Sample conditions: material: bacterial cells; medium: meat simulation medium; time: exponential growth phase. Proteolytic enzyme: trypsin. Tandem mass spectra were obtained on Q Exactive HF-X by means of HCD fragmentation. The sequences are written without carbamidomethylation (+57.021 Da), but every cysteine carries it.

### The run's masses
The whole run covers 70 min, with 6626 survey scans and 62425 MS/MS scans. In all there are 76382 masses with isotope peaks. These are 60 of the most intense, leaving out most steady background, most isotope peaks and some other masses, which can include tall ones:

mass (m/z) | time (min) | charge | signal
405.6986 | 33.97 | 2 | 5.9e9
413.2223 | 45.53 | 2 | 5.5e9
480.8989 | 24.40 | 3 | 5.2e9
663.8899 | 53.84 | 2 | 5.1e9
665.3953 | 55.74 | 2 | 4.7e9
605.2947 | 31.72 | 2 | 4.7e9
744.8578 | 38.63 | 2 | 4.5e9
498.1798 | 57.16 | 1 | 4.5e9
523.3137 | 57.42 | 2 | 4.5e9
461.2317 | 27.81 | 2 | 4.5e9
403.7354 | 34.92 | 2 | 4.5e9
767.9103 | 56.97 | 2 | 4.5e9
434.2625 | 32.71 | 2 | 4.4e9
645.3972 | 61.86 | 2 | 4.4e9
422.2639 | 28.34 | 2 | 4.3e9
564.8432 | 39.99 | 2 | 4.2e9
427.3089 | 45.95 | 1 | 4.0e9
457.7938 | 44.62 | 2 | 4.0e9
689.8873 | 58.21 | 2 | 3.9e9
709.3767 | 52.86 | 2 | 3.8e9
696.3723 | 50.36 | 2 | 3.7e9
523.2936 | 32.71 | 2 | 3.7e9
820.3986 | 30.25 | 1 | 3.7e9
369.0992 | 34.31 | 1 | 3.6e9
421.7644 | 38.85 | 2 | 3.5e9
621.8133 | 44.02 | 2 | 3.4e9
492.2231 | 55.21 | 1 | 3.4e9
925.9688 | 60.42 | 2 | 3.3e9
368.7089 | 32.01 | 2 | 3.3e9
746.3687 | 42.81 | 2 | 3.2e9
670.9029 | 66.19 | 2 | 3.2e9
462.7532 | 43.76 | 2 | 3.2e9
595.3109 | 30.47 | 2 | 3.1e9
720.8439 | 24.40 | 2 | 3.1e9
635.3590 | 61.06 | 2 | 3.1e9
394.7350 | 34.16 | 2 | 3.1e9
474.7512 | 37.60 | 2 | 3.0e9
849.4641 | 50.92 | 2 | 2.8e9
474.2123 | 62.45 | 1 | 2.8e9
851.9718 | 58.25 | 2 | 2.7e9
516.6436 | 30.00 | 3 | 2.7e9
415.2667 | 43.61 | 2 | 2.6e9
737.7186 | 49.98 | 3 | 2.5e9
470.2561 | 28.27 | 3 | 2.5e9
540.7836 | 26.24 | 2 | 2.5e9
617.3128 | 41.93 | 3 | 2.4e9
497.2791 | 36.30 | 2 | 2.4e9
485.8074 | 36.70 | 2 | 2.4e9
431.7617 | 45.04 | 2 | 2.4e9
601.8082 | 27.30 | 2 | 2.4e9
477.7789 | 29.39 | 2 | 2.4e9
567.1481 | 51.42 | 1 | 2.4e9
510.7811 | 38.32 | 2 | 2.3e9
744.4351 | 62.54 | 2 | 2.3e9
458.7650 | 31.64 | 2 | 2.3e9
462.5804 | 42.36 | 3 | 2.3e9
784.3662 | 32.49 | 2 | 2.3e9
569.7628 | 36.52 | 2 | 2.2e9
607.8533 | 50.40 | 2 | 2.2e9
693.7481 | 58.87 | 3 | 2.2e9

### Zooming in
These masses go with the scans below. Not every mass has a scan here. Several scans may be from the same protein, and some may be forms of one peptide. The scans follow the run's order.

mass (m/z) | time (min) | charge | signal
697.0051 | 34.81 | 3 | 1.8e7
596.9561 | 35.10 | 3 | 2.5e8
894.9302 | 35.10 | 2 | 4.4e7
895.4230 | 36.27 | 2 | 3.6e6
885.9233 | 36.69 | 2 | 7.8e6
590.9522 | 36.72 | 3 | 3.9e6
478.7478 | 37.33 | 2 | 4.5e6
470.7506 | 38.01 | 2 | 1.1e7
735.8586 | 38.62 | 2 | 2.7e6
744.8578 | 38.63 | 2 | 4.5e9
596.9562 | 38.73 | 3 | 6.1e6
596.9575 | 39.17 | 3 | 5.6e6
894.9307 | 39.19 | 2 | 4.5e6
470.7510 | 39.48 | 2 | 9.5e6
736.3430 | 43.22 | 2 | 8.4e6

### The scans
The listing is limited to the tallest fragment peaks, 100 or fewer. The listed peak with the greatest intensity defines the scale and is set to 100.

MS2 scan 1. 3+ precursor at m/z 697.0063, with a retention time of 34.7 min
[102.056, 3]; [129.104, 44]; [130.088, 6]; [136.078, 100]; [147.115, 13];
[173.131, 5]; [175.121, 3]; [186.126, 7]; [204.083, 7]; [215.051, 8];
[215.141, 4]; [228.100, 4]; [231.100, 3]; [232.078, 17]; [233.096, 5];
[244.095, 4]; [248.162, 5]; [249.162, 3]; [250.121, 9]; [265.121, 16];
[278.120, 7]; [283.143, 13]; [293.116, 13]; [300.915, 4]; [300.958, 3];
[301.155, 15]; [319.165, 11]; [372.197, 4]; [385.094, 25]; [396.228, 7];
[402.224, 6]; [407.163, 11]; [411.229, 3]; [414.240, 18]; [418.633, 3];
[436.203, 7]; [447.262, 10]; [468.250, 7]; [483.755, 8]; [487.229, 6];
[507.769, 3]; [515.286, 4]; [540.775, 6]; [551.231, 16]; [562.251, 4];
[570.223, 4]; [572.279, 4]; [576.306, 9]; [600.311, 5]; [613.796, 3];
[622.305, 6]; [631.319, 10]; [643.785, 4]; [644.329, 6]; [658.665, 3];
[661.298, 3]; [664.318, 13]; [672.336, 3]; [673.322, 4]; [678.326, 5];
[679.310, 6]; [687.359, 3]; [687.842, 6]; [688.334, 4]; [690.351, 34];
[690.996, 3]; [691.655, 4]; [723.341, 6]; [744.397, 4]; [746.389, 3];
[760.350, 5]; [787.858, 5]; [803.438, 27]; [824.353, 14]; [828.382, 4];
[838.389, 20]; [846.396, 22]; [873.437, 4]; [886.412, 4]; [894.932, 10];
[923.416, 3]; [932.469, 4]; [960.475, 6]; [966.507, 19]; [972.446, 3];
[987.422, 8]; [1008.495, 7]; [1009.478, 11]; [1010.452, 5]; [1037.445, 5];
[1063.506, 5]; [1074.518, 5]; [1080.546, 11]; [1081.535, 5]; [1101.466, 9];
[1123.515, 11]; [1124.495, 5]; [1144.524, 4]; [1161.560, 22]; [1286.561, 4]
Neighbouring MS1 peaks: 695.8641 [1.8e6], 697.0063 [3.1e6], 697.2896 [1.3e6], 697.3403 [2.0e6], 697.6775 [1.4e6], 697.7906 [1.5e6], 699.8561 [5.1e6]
Fragment ions: 147.12: y1 | 319.17: y3 | 447.26: y4 | 576.31: y5 | 690.35: y6 | 803.44: y7 | 402.22: y7^2 | 966.51: y8 | 483.76: y8^2 | 1080.55: y9 | 540.78: y9^2 | 622.31: y10^2 | 723.34: y12^2 | 787.86: y13^2 | 838.39: y14^2 | 894.93: y15^2 | 658.67: y17^3 | 301.16: b3 | 414.24: b4 | 515.29: b5 | 644.33: b6 | 846.40: b8 | 1123.52: b10 | 562.25: b10^2 | 1286.56: b11 | 643.79: b11^2 | 129.10: y1-H2O | 130.09: y1-NH3 | 672.34: y6-H2O | 673.32: y6-NH3 | 1063.51: y9-NH3 | 613.80: y10-NH3^2 | 886.41: y15-NH3^2 | 283.14: b3-H2O | 396.23: b4-H2O | 828.38: b8-H2O | 691.00: p-H2O^3 | 186.13: internal GK | 215.14: internal IT | 231.10: internal TE | 244.10: internal NE | 250.12: internal YN-CO | 278.12: internal YN | 102.06: imm. E | 136.08: imm. Y
Peptide candidates:
1. DGKITESDYNYINEKGDK (confidence 0.99)
Source protein: Extracellular electron transfer flavoprotein PplA (pplA, A0AAW9K6Z1)
Probable second peptide in the scan: ACSNSEIYGYTK/2 at m/z 696.82, with 232.08: b2 | 248.16: y2 | 411.23: y3 | 468.25: y4 | 631.32: y5 | 744.40: y6 | 960.48: y8 | 1074.52: y9 | 1161.56: y10

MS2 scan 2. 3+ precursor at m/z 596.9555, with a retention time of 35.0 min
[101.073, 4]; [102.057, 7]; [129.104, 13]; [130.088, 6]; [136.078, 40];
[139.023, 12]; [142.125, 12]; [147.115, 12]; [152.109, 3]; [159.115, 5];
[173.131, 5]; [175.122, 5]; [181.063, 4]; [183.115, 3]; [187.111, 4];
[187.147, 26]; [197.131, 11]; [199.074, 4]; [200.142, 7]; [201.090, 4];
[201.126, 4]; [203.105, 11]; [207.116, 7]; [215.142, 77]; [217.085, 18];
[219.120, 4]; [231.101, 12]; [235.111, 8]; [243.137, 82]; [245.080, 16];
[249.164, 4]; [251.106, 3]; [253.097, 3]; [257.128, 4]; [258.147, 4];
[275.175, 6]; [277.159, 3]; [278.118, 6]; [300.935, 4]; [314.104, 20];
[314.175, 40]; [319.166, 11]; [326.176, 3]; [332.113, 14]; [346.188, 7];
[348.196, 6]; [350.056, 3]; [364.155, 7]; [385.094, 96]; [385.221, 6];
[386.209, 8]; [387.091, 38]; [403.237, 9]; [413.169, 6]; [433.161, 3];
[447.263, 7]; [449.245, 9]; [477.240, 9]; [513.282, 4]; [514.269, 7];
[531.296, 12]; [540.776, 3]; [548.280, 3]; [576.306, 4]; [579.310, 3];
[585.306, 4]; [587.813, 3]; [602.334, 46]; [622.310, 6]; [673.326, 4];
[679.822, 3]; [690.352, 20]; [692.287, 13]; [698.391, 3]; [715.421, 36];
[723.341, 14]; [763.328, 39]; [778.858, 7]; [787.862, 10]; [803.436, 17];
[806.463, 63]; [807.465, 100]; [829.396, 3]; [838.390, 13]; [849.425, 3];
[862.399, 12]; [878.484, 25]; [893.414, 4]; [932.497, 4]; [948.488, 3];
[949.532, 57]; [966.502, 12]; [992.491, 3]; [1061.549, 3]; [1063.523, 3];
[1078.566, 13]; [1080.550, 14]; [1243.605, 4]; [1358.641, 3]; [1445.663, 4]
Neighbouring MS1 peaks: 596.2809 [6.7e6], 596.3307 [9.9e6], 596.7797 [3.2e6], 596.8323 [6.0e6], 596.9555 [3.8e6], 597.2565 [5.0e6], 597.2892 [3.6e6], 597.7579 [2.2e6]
Relative to scan 1, the neutral mass is about 300.15 Da lighter. Recurring here: scan 1's y7, y8, y9, y9^2, y10^2, y12^2, y13^2 and y14^2.
Fragment ions: 147.12: y1 | 319.17: y3 | 447.26: y4 | 576.31: y5 | 690.35: y6 | 803.44: y7 | 966.50: y8 | 1080.55: y9 | 540.78: y9^2 | 1243.61: y10 | 622.31: y10^2 | 1358.64: y11 | 679.82: y11^2 | 1445.66: y12 | 723.34: y12^2 | 787.86: y13^2 | 838.39: y14^2 | 215.14: b2 | 129.10: y1-H2O | 130.09: y1-NH3 | 673.33: y6-NH3 | 948.49: y8-H2O | 1063.52: y9-NH3 | 778.86: y13-H2O^2 | 197.13: b2-H2O | 326.18: b3-H2O | 187.15: a2 | 314.10: internal ESD-H2O | 332.11: internal ESD | 433.16: internal TESD | 102.06: imm. E | 136.08: imm. Y
Peptide candidates:
1. ITESDYNYINEKGDK (confidence 0.99)
Source protein: Extracellular electron transfer flavoprotein PplA (pplA, A0AAW9K6Z1)
Probable second peptide in the scan: IEAYLAQQQK/2 at m/z 596.33, with 243.14: b2 | 275.18: y2 | 314.18: b3 | 403.24: y3 | 477.24: b4 | 531.30: y4 | 602.33: y5 | 715.42: y6 | 878.48: y7 | 1078.57: y9

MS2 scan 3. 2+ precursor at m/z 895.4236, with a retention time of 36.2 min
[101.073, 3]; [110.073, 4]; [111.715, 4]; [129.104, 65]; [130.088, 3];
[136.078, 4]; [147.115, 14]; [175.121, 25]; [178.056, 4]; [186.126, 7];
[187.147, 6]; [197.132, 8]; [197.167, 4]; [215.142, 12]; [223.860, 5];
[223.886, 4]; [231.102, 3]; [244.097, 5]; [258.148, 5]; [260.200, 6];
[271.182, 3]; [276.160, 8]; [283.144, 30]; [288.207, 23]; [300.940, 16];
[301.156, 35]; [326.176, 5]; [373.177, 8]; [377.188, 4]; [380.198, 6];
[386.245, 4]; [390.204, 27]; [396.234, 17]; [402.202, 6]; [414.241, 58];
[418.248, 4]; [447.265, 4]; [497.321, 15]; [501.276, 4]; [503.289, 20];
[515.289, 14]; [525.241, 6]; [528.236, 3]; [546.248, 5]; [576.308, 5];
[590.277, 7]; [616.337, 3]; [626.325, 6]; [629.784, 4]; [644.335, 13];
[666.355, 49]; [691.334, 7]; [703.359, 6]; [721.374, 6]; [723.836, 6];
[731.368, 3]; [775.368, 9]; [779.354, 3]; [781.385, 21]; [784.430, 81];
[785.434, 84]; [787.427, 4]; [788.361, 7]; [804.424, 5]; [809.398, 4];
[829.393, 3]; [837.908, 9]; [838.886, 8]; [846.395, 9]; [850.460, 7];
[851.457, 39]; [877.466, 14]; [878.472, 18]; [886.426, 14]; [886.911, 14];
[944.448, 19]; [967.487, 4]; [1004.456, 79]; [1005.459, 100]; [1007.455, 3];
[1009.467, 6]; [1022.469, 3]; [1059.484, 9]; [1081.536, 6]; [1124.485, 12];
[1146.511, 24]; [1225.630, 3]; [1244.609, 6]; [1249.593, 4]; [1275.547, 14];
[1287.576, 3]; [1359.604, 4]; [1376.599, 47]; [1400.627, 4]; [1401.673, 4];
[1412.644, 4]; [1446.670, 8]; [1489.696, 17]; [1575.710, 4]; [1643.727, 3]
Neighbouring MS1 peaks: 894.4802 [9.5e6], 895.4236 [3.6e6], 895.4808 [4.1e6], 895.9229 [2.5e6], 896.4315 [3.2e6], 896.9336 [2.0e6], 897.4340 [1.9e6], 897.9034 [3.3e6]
Relative to scan 1, the neutral mass is about 299.16 Da lighter. The peaks in common include that scan's b3, b4, b5, b6, b8 and y1. Moved by the same mass: scan 1's y9 to 781.39 (y6 here).
Fragment ions: 147.12: y1 | 276.16: y2 | 390.20: y3 | 503.29: y4 | 666.36: y5 | 781.39: y6 | 944.45: y7 | 1059.48: y8 | 1146.51: y9 | 1275.55: y10 | 1376.60: y11 | 1489.70: y12 | 809.40: y13^2 | 837.91: y14^2 | 301.16: b3 | 414.24: b4 | 515.29: b5 | 644.34: b6 | 731.37: b7 | 846.40: b8 | 1009.47: b9 | 1124.49: b10 | 1643.73: b14 | 129.10: y1-H2O | 130.09: y1-NH3 | 258.15: y2-H2O | 373.18: y3-NH3 | 829.39: y14-NH3^2 | 283.14: b3-H2O | 396.23: b4-H2O | 626.33: b6-H2O | 386.25: a4 | 616.34: a6 | 886.43: p-H2O^2 | 886.91: p-NH3^2 | 136.08: imm. Y
Peptide candidates:
1. DGKITESDYN(+0.98)YINEK (confidence 0.99)
Source protein: Extracellular electron transfer flavoprotein PplA (pplA, A0AAW9K6Z1)

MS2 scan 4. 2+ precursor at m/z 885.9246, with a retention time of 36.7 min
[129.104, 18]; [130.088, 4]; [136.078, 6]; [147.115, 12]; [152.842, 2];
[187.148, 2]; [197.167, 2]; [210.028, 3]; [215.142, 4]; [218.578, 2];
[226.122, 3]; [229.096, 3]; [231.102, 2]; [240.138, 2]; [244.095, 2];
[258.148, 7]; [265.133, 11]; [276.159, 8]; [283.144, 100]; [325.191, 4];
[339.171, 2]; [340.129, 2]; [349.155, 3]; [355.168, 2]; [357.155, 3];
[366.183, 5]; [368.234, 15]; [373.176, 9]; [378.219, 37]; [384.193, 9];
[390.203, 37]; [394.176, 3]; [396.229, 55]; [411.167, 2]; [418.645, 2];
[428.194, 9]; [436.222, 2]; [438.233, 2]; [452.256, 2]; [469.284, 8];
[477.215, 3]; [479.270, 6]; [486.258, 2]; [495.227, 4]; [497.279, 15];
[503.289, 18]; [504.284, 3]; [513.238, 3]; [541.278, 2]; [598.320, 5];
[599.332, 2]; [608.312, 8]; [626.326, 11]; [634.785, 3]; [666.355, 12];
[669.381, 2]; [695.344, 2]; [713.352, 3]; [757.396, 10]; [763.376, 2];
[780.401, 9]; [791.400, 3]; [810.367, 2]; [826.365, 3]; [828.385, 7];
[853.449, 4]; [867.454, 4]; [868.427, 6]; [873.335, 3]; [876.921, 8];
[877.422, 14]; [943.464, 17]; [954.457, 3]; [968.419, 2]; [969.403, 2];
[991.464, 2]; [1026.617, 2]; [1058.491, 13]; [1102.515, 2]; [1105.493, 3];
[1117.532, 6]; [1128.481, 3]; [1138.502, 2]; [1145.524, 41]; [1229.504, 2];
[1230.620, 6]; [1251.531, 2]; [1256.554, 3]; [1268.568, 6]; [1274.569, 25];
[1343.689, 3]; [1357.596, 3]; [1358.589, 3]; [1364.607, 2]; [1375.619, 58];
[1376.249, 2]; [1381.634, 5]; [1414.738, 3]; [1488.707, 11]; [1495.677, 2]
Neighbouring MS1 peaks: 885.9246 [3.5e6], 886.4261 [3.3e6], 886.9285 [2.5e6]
Against scan 3, this peptide measures about 19.00 Da lighter. The peaks in common include scan 3's y1, y2, y3, y4 and y5. Shifted by that mass: that scan's b10 to 1105.49.
Fragment ions: 147.12: y1 | 276.16: y2 | 390.20: y3 | 503.29: y4 | 666.36: y5 | 780.40: y6 | 943.46: y7 | 1058.49: y8 | 1145.52: y9 | 1274.57: y10 | 1375.62: y11 | 1488.71: y12 | 283.14: b3 | 396.23: b4 | 497.28: b5 | 626.33: b6 | 713.35: b7 | 828.39: b8 | 1105.49: b10 | 1268.57: b11 | 634.79: b11^2 | 1381.63: b12 | 1495.68: b13 | 129.10: y1-H2O | 130.09: y1-NH3 | 258.15: y2-H2O | 373.18: y3-NH3 | 486.26: y4-NH3 | 763.38: y6-NH3 | 1256.55: y10-H2O | 1358.59: y11-NH3 | 265.13: b3-H2O | 378.22: b4-H2O | 479.27: b5-H2O | 608.31: b6-H2O | 695.34: b7-H2O | 810.37: b8-H2O | 1251.53: b11-NH3 | 1364.61: b12-NH3 | 368.23: a4 | 469.28: a5 | 876.92: p-H2O^2 | 187.15: internal IT-CO | 215.14: internal IT | 231.10: internal TE | 244.10: internal NE | 136.08: imm. Y | 877.42: p-H2O^2 isotope
Peptide candidates:
1. D(-18.01)GKITESDYNYINEK (confidence 0.90)
Source protein: Extracellular electron transfer flavoprotein PplA (pplA, A0AAW9K6Z1)

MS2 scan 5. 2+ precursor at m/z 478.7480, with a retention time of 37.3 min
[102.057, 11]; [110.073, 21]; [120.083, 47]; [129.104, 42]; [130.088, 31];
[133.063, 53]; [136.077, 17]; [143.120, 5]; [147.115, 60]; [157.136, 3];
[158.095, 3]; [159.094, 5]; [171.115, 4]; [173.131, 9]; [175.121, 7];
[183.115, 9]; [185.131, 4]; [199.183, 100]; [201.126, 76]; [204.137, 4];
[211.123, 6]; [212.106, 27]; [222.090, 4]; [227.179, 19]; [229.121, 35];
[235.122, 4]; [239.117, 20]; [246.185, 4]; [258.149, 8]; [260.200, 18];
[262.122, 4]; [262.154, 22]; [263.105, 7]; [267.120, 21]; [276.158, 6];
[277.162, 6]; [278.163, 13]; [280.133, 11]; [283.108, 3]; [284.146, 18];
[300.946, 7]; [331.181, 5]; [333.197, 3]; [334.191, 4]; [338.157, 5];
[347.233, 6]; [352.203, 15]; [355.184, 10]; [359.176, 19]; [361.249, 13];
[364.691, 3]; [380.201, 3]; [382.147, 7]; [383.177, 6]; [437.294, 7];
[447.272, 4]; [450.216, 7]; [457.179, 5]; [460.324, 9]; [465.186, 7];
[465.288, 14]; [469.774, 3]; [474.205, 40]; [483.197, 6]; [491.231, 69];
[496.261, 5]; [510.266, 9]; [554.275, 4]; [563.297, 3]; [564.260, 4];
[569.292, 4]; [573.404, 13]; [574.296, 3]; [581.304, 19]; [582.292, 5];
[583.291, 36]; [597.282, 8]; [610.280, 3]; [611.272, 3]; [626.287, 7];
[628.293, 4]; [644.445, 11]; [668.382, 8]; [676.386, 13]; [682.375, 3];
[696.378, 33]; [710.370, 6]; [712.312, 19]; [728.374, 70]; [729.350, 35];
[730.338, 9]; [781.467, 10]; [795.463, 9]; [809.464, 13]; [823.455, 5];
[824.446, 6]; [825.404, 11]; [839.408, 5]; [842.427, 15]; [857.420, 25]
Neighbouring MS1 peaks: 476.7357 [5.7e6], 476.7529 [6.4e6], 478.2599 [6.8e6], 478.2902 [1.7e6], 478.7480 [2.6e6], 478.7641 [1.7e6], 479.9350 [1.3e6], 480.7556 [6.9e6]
Fragment ions: 147.12: y1 | 246.19: y2 | 347.23: y3 | 510.27: y4 | 581.30: y5 | 728.37: y6 | 364.69: y6^2 | 857.42: y7 | 229.12: b2 | 129.10: y1-H2O | 130.09: y1-NH3 | 563.30: y5-H2O | 710.37: y6-H2O | 839.41: y7-H2O | 201.13: a2 | 382.15: internal FAM(+31.99) | 483.20: internal FAM(+31.99)T | 102.06: imm. E | 120.08: imm. F
Peptide candidates:
1. VEFAM(+31.99)TVK (confidence 0.90)
Source protein: Extracellular electron transfer flavoprotein PplA (pplA, A0AAW9K6Z1)

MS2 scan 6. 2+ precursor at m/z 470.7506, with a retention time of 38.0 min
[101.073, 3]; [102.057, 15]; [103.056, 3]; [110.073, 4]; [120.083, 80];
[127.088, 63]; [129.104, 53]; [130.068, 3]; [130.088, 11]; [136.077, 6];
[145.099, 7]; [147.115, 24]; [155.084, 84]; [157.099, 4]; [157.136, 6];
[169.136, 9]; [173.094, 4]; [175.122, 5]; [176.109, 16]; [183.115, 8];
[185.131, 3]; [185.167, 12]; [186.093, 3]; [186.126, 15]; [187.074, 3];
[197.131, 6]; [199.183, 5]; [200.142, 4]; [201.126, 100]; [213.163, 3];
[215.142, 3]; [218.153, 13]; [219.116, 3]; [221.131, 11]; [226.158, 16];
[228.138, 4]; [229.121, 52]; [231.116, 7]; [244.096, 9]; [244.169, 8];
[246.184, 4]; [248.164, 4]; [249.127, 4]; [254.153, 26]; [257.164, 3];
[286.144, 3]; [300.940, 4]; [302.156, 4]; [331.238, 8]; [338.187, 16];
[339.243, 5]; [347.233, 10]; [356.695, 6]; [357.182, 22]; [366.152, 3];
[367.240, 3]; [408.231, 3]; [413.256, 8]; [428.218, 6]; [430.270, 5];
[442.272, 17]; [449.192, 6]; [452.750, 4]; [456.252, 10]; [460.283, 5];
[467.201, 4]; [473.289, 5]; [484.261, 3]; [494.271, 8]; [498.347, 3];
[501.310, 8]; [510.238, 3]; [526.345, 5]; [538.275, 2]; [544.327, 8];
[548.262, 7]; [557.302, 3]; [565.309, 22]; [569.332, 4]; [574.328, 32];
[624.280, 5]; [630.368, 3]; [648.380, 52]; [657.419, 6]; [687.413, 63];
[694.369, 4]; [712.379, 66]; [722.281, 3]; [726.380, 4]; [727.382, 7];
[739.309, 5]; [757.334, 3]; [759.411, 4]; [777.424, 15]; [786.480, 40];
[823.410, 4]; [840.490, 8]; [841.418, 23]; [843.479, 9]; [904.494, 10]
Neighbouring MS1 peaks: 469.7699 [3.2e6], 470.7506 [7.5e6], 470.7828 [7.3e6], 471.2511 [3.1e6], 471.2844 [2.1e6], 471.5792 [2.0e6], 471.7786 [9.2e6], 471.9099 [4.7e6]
Compared with scan 5, the neutral mass is about 15.99 Da lighter. Recurring here: that scan's b2, y1, y2 and y3. Shifted by that mass, divided by the ion's charge: scan 5's y4 to 494.27, y5 to 565.31, y6 to 712.38, y6^2 to 356.70, y7 to 841.42.
Fragment ions: 147.12: y1 | 246.18: y2 | 347.23: y3 | 494.27: y4 | 565.31: y5 | 712.38: y6 | 356.70: y6^2 | 841.42: y7 | 229.12: b2 | 129.10: y1-H2O | 130.09: y1-NH3 | 430.27: y4-CH4SO | 501.31: y5-CH4SO | 648.38: y6-CH4SO | 694.37: y6-H2O | 777.42: y7-CH4SO | 823.41: y7-H2O | 201.13: a2 | 366.15: internal FAM(+15.99) | 467.20: internal FAM(+15.99)T | 102.06: imm. E | 120.08: imm. F
Peptide candidates:
1. VEFAM(+15.99)TVK (confidence 0.99)
Source protein: Extracellular electron transfer flavoprotein PplA (pplA, A0AAW9K6Z1)
Probable second peptide in the scan: GPVINEIAK/2 at m/z 470.78, with 155.08: b2 | 218.15: y2 | 254.15: b3 | 331.24: y3 | 367.24: b4 | 460.28: y4 | 574.33: y5 | 687.41: y6 | 786.48: y7

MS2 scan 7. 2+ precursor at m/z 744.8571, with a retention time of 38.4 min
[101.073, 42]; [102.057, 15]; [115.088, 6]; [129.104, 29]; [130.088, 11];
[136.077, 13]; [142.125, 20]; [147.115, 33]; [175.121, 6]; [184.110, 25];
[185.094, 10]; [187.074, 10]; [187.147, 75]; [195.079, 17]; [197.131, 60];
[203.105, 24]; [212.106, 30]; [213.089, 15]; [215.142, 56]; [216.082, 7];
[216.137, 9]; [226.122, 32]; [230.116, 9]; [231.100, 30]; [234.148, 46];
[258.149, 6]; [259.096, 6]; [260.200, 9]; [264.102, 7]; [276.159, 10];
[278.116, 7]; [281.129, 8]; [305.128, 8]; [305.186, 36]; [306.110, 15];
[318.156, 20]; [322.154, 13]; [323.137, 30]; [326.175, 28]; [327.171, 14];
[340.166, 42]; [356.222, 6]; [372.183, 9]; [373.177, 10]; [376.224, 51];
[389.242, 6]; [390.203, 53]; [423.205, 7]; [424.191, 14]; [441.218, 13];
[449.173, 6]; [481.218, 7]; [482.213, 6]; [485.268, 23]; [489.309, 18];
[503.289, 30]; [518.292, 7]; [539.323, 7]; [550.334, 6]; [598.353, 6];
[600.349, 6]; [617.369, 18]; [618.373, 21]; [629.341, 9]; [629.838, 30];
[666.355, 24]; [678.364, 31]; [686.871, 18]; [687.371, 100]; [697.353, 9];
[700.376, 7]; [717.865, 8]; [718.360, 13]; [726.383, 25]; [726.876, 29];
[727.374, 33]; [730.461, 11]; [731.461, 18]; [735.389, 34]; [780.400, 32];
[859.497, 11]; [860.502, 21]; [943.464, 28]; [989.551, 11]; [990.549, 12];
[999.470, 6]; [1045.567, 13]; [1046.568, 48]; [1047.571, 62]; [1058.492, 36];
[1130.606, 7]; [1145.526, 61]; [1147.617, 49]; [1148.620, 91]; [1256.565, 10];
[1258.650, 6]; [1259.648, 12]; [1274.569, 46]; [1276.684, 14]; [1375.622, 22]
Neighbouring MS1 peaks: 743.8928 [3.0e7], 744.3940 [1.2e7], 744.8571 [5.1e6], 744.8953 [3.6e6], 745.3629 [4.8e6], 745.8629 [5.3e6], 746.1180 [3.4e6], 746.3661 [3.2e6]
Compared with scan 2, the neutral mass is about 300.15 Da lighter. The peaks in common include scan 2's b2 and y1. Shifted by that mass: scan 2's y5 to 276.16 (y2 here), y6 to 390.20 (y3 here), y7 to 503.29 (y4 here), y8 to 666.36 (y5 here), y9 to 780.40 (y6 here).
Fragment ions: 147.12: y1 | 276.16: y2 | 390.20: y3 | 503.29: y4 | 666.36: y5 | 780.40: y6 | 943.46: y7 | 1058.49: y8 | 1145.53: y9 | 1274.57: y10 | 1375.62: y11 | 215.14: b2 | 129.10: y1-H2O | 130.09: y1-NH3 | 258.15: y2-H2O | 373.18: y3-NH3 | 1256.57: y10-H2O | 197.13: b2-H2O | 326.18: b3-H2O | 187.15: a2 | 102.06: imm. E | 136.08: imm. Y
Peptide candidates:
1. ITESDYNYINEK (confidence 0.99)
Source protein: Extracellular electron transfer flavoprotein PplA (pplA, A0AAW9K6Z1)

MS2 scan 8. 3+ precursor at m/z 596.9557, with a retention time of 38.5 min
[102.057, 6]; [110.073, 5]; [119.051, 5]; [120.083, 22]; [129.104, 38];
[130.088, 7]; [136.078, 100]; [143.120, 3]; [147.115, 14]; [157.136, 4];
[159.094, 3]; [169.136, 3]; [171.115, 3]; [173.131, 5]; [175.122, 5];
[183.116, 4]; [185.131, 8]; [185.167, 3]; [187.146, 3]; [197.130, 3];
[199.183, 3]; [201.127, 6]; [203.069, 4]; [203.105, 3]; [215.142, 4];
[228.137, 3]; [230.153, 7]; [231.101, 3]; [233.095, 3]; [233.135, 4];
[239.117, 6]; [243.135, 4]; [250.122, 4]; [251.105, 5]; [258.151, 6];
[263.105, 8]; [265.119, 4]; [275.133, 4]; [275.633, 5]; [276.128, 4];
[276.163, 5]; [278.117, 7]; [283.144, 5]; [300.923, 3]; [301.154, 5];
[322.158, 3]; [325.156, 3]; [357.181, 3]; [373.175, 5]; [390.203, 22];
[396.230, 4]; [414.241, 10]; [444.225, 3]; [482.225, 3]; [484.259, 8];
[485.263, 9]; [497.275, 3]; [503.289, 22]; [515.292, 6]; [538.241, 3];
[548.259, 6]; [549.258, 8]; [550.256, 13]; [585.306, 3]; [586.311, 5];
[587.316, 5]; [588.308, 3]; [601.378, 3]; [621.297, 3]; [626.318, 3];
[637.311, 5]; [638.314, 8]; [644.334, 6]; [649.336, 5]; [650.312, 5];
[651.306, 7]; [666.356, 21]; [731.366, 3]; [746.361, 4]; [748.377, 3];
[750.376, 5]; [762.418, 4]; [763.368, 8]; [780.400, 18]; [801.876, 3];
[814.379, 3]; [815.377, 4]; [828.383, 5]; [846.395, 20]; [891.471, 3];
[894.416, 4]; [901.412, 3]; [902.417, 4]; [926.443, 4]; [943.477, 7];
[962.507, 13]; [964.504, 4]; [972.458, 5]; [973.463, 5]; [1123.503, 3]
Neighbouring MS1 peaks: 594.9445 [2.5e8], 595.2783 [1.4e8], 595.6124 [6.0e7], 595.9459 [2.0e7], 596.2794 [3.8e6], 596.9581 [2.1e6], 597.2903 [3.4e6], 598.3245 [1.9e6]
Against scan 3, the neutral mass is about 0.99 Da lighter. The peaks in common include scan 3's b5, b6, b7, b8, y1, y3, y4 and y5. Shifted by that mass: that scan's b10 to 1123.50, y6 to 780.40.
Fragment ions: 147.12: y1 | 390.20: y3 | 503.29: y4 | 666.36: y5 | 780.40: y6 | 301.15: b3 | 414.24: b4 | 515.29: b5 | 258.15: b5^2 | 644.33: b6 | 731.37: b7 | 846.40: b8 | 1123.50: b10 | 129.10: y1-H2O | 130.09: y1-NH3 | 373.18: y3-NH3 | 763.37: y6-NH3 | 926.44: y7-NH3 | 283.14: b3-H2O | 396.23: b4-H2O | 497.28: b5-H2O | 626.32: b6-H2O | 357.18: b7-H2O^2 | 828.38: b8-H2O | 187.15: internal IT-CO | 197.13: internal IT-H2O | 203.07: internal SD | 203.11: internal TE-CO | 215.14: internal IT | 228.14: internal IN | 231.10: internal TE | 250.12: internal YN-CO | 278.12: internal YN | 102.06: imm. E | 136.08: imm. Y
Peptide candidates:
1. DGKITESDYNYINEK (confidence 0.99)
Source protein: Extracellular electron transfer flavoprotein PplA (pplA, A0AAW9K6Z1)

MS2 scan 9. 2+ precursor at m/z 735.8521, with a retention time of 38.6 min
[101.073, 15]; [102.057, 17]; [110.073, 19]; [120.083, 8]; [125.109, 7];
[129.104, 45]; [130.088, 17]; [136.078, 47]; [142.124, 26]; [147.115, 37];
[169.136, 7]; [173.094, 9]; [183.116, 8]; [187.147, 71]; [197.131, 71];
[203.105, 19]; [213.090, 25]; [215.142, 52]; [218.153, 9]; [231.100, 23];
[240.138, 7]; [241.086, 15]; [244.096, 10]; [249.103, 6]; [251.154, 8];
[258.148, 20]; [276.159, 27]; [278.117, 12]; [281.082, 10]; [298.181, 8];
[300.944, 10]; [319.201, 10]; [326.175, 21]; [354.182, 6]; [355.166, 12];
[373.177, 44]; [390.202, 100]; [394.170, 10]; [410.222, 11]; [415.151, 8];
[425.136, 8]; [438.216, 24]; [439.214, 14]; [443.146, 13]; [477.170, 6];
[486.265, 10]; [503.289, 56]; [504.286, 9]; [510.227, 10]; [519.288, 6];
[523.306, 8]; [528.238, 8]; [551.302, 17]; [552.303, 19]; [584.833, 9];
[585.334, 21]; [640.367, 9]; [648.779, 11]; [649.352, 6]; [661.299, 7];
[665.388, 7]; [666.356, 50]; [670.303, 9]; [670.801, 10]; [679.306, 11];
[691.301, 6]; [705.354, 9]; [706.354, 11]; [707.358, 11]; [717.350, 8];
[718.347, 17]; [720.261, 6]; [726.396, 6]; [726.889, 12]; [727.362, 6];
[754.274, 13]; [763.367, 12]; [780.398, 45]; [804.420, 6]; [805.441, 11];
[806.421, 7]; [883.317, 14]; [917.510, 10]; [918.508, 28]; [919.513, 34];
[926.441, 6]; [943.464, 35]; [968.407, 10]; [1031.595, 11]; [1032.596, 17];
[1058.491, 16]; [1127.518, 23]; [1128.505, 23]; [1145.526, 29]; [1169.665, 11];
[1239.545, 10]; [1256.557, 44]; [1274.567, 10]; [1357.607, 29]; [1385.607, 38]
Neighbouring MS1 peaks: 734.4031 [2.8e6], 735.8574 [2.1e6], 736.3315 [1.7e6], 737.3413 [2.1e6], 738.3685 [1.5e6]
Compared with scan 7, the neutral mass is about 18.01 Da lighter. The peaks in common include scan 7's y2, y3, y4, y5, y6, y7, y8 and y9. Moved by the same mass: scan 7's y10 to 1256.56, y11 to 1357.61.
Fragment ions: 147.12: y1 | 276.16: y2 | 390.20: y3 | 503.29: y4 | 666.36: y5 | 780.40: y6 | 943.46: y7 | 1058.49: y8 | 1145.53: y9 | 1256.56: y10 | 1357.61: y11 | 679.31: y11^2 | 215.14: b2 | 326.18: b3 | 528.24: b5 | 691.30: b6 | 968.41: b8 | 129.10: y1-H2O | 130.09: y1-NH3 | 258.15: y2-H2O | 373.18: y3-NH3 | 486.27: y4-NH3 | 763.37: y6-NH3 | 926.44: y7-NH3 | 1127.52: y9-H2O | 1128.51: y9-NH3 | 670.30: y11-H2O^2 | 670.80: y11-NH3^2 | 197.13: b2-H2O | 510.23: b5-H2O | 187.15: a2 | 298.18: a3 | 213.09: internal TE(-18.01) | 244.10: internal NE | 278.12: internal YN | 415.15: internal TE(-18.01)SD | 477.17: internal E(-18.01)SDY | 102.06: imm. E | 136.08: imm. Y
Peptide candidates:
1. ITE(-18.01)SDYNYINEK (confidence 0.65)
2. ITES(-18.01)DYNYINEK (confidence 0.20)
Positional isomers that this scan does not fully resolve.
Source protein: Extracellular electron transfer flavoprotein PplA (pplA, A0AAW9K6Z1)

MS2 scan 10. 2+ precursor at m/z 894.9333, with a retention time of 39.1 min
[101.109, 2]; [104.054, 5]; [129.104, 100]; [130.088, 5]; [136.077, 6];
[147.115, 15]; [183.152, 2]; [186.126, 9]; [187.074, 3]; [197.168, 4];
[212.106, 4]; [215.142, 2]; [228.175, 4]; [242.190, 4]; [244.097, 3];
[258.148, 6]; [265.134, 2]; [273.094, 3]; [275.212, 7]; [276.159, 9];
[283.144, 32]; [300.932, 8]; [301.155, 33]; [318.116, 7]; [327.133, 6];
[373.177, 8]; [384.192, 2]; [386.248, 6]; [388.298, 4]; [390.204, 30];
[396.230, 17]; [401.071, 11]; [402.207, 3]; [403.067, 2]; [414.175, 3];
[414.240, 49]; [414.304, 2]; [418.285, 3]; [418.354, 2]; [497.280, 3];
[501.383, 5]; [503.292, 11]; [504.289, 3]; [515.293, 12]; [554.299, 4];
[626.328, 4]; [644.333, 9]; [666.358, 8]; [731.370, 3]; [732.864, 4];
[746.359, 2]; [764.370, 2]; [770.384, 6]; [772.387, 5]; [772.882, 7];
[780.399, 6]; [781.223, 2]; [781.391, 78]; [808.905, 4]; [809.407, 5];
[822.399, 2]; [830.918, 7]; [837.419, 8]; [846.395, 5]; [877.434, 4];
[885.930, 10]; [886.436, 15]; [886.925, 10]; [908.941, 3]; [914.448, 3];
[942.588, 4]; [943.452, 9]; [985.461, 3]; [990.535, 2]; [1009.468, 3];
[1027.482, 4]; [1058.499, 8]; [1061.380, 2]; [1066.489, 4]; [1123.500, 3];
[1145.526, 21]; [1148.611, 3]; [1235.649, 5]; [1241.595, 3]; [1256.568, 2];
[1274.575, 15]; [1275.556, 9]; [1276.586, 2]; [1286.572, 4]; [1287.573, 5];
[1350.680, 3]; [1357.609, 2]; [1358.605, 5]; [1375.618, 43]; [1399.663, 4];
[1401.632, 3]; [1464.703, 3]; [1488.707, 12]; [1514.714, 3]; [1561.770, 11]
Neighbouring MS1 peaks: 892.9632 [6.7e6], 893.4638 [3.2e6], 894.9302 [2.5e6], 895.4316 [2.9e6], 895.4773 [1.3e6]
The same neutral mass as scan 8, at another charge. Shared peaks include that scan's b7, b8, b10, y1, y3, y4, y5 and y6.
Fragment ions: 147.12: y1 | 276.16: y2 | 390.20: y3 | 503.29: y4 | 666.36: y5 | 780.40: y6 | 1058.50: y8 | 1145.53: y9 | 1274.58: y10 | 1375.62: y11 | 1488.71: y12 | 808.91: y13^2 | 837.42: y14^2 | 301.16: b3 | 414.24: b4 | 515.29: b5 | 644.33: b6 | 731.37: b7 | 846.40: b8 | 1009.47: b9 | 1123.50: b10 | 1286.57: b11 | 1399.66: b12 | 129.10: y1-H2O | 130.09: y1-NH3 | 258.15: y2-H2O | 373.18: y3-NH3 | 1256.57: y10-H2O | 1357.61: y11-H2O | 1358.61: y11-NH3 | 283.14: b3-H2O | 396.23: b4-H2O | 497.28: b5-H2O | 626.33: b6-H2O | 386.25: a4 | 885.93: p-H2O^2 | 186.13: internal GK | 215.14: internal IT | 242.19: internal KI | 244.10: internal NE | 101.11: imm. K | 136.08: imm. Y | 809.41: y13^2 isotope | 886.44: p-H2O^2 isotope | 1287.57: b11 isotope
Peptide candidates:
1. DGKITESDYNYINEK (confidence 0.99)
Source protein: Extracellular electron transfer flavoprotein PplA (pplA, A0AAW9K6Z1)

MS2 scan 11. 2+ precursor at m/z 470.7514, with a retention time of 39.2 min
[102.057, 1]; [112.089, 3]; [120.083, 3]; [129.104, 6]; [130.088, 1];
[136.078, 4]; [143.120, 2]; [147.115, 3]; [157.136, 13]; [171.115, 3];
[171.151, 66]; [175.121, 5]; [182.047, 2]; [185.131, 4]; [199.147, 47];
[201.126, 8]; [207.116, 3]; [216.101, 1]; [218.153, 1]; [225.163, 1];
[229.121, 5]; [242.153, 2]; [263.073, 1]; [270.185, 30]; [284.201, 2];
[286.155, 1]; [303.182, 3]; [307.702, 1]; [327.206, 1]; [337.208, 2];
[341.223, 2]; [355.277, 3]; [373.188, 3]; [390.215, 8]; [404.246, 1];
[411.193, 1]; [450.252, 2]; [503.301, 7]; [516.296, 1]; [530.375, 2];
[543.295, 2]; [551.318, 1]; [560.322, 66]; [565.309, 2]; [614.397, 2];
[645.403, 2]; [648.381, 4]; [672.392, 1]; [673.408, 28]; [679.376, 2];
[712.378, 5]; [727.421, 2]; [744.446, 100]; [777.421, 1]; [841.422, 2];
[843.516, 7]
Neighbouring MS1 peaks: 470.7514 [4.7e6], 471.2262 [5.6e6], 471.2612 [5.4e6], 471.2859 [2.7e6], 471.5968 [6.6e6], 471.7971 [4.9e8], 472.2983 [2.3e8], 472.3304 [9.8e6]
The same precursor as scan 6. Recurring here: scan 6's b2, y1, y5, y6 and y7.
Fragment ions: 147.12: y1 | 565.31: y5 | 712.38: y6 | 841.42: y7 | 229.12: b2 | 129.10: y1-H2O | 130.09: y1-NH3 | 648.38: y6-CH4SO | 777.42: y7-CH4SO | 201.13: a2 | 102.06: imm. E | 120.08: imm. F
Peptide candidates:
1. VEFAM(+15.99)TVK (confidence 0.90)
Source protein: Extracellular electron transfer flavoprotein PplA (pplA, A0AAW9K6Z1)

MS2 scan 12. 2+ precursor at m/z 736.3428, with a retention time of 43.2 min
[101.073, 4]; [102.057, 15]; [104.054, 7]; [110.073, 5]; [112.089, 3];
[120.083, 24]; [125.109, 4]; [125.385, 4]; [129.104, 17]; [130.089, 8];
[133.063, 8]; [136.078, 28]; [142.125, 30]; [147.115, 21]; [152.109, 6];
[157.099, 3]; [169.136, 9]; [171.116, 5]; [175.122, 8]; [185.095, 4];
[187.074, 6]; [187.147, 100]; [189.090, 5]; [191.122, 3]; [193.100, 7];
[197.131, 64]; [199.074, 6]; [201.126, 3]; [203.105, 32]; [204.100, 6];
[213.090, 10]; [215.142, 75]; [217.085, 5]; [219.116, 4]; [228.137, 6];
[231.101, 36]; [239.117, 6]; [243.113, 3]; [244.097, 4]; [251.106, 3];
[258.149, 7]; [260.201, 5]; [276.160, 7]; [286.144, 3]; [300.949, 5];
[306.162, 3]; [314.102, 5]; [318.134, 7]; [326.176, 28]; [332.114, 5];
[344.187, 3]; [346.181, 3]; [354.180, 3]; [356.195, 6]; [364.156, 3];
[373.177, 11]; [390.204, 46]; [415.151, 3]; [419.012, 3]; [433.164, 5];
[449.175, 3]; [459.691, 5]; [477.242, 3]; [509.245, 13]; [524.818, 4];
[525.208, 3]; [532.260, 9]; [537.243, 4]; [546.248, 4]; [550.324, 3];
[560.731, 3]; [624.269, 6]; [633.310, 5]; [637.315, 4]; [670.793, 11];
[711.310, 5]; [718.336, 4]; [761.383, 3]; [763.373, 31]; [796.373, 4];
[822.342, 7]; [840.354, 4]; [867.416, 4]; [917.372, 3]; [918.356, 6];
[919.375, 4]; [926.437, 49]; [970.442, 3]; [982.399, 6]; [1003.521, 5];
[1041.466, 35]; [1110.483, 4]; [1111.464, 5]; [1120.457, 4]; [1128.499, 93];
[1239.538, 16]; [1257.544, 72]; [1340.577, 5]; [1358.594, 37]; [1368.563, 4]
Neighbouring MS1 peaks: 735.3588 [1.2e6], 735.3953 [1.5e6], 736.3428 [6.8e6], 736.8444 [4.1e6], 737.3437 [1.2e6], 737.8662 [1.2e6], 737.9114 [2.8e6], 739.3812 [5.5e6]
Against scan 7, the neutral mass is about 17.03 Da lighter. Recurring here: that scan's b2, y1, y2 and y3. Shifted by that mass: that scan's y6 to 763.37, y7 to 926.44, y8 to 1041.47, y9 to 1128.50, y10 to 1257.54.
Fragment ions: 147.12: y1 | 276.16: y2 | 390.20: y3 | 763.37: y6 | 926.44: y7 | 1041.47: y8 | 1128.50: y9 | 1257.54: y10 | 1358.59: y11 | 215.14: b2 | 344.19: b3 | 546.25: b5 | 129.10: y1-H2O | 130.09: y1-NH3 | 258.15: y2-H2O | 373.18: y3-NH3 | 1110.48: y9-H2O | 1111.46: y9-NH3 | 1239.54: y10-H2O | 1340.58: y11-H2O | 670.79: y11-H2O^2 | 197.13: b2-H2O | 326.18: b3-H2O | 187.15: a2 | 189.09: internal ES-CO | 199.07: internal ES-H2O | 203.11: internal TE-CO | 213.09: internal TE-H2O | 217.09: internal ES | 228.14: internal IN | 231.10: internal TE | 244.10: internal NE | 314.10: internal ESD-H2O | 318.13: internal TES | 332.11: internal ESD | 433.16: internal TESD | 537.24: internal YN(-17.03)YI | 102.06: imm. E | 136.08: imm. Y
Peptide candidates:
1. ITESDYN(-17.03)YINEK (confidence 0.70)
Source protein: Extracellular electron transfer flavoprotein PplA (pplA, A0AAW9K6Z1), if the peptide is right

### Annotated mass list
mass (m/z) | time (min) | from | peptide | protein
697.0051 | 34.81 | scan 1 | DGKITESDYNYINEKGDK | pplA
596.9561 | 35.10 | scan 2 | ITESDYNYINEKGDK | pplA
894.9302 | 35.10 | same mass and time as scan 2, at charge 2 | ITESDYNYINEKGDK | pplA
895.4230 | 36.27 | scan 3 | DGKITESDYN(+0.98)YINEK | pplA
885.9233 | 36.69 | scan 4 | D(-18.01)GKITESDYNYINEK | pplA
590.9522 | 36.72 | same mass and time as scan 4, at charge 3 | D(-18.01)GKITESDYNYINEK | pplA
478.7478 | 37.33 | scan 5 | VEFAM(+31.99)TVK | pplA
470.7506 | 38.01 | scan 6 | VEFAM(+15.99)TVK | pplA
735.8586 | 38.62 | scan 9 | ITE(-18.01)SDYNYINEK (site uncertain) | pplA
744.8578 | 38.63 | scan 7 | ITESDYNYINEK | pplA
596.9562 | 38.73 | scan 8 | DGKITESDYNYINEK | pplA
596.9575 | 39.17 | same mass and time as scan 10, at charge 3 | DGKITESDYNYINEK | pplA
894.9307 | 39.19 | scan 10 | DGKITESDYNYINEK | pplA
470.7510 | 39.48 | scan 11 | VEFAM(+15.99)TVK | pplA
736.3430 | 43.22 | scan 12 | ITESDYN(-17.03)YINEK (uncertain) | pplA, if the peptide is right

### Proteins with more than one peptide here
- Scans 1, 2, 3, 4, 5, 6, 7, 8, 9, 10 and 11: 5 peptides of Extracellular electron transfer flavoprotein PplA (pplA, A0AAW9K6Z1). These scans cover residues 83-108 of its 312 residues. Scan 12 may belong here too.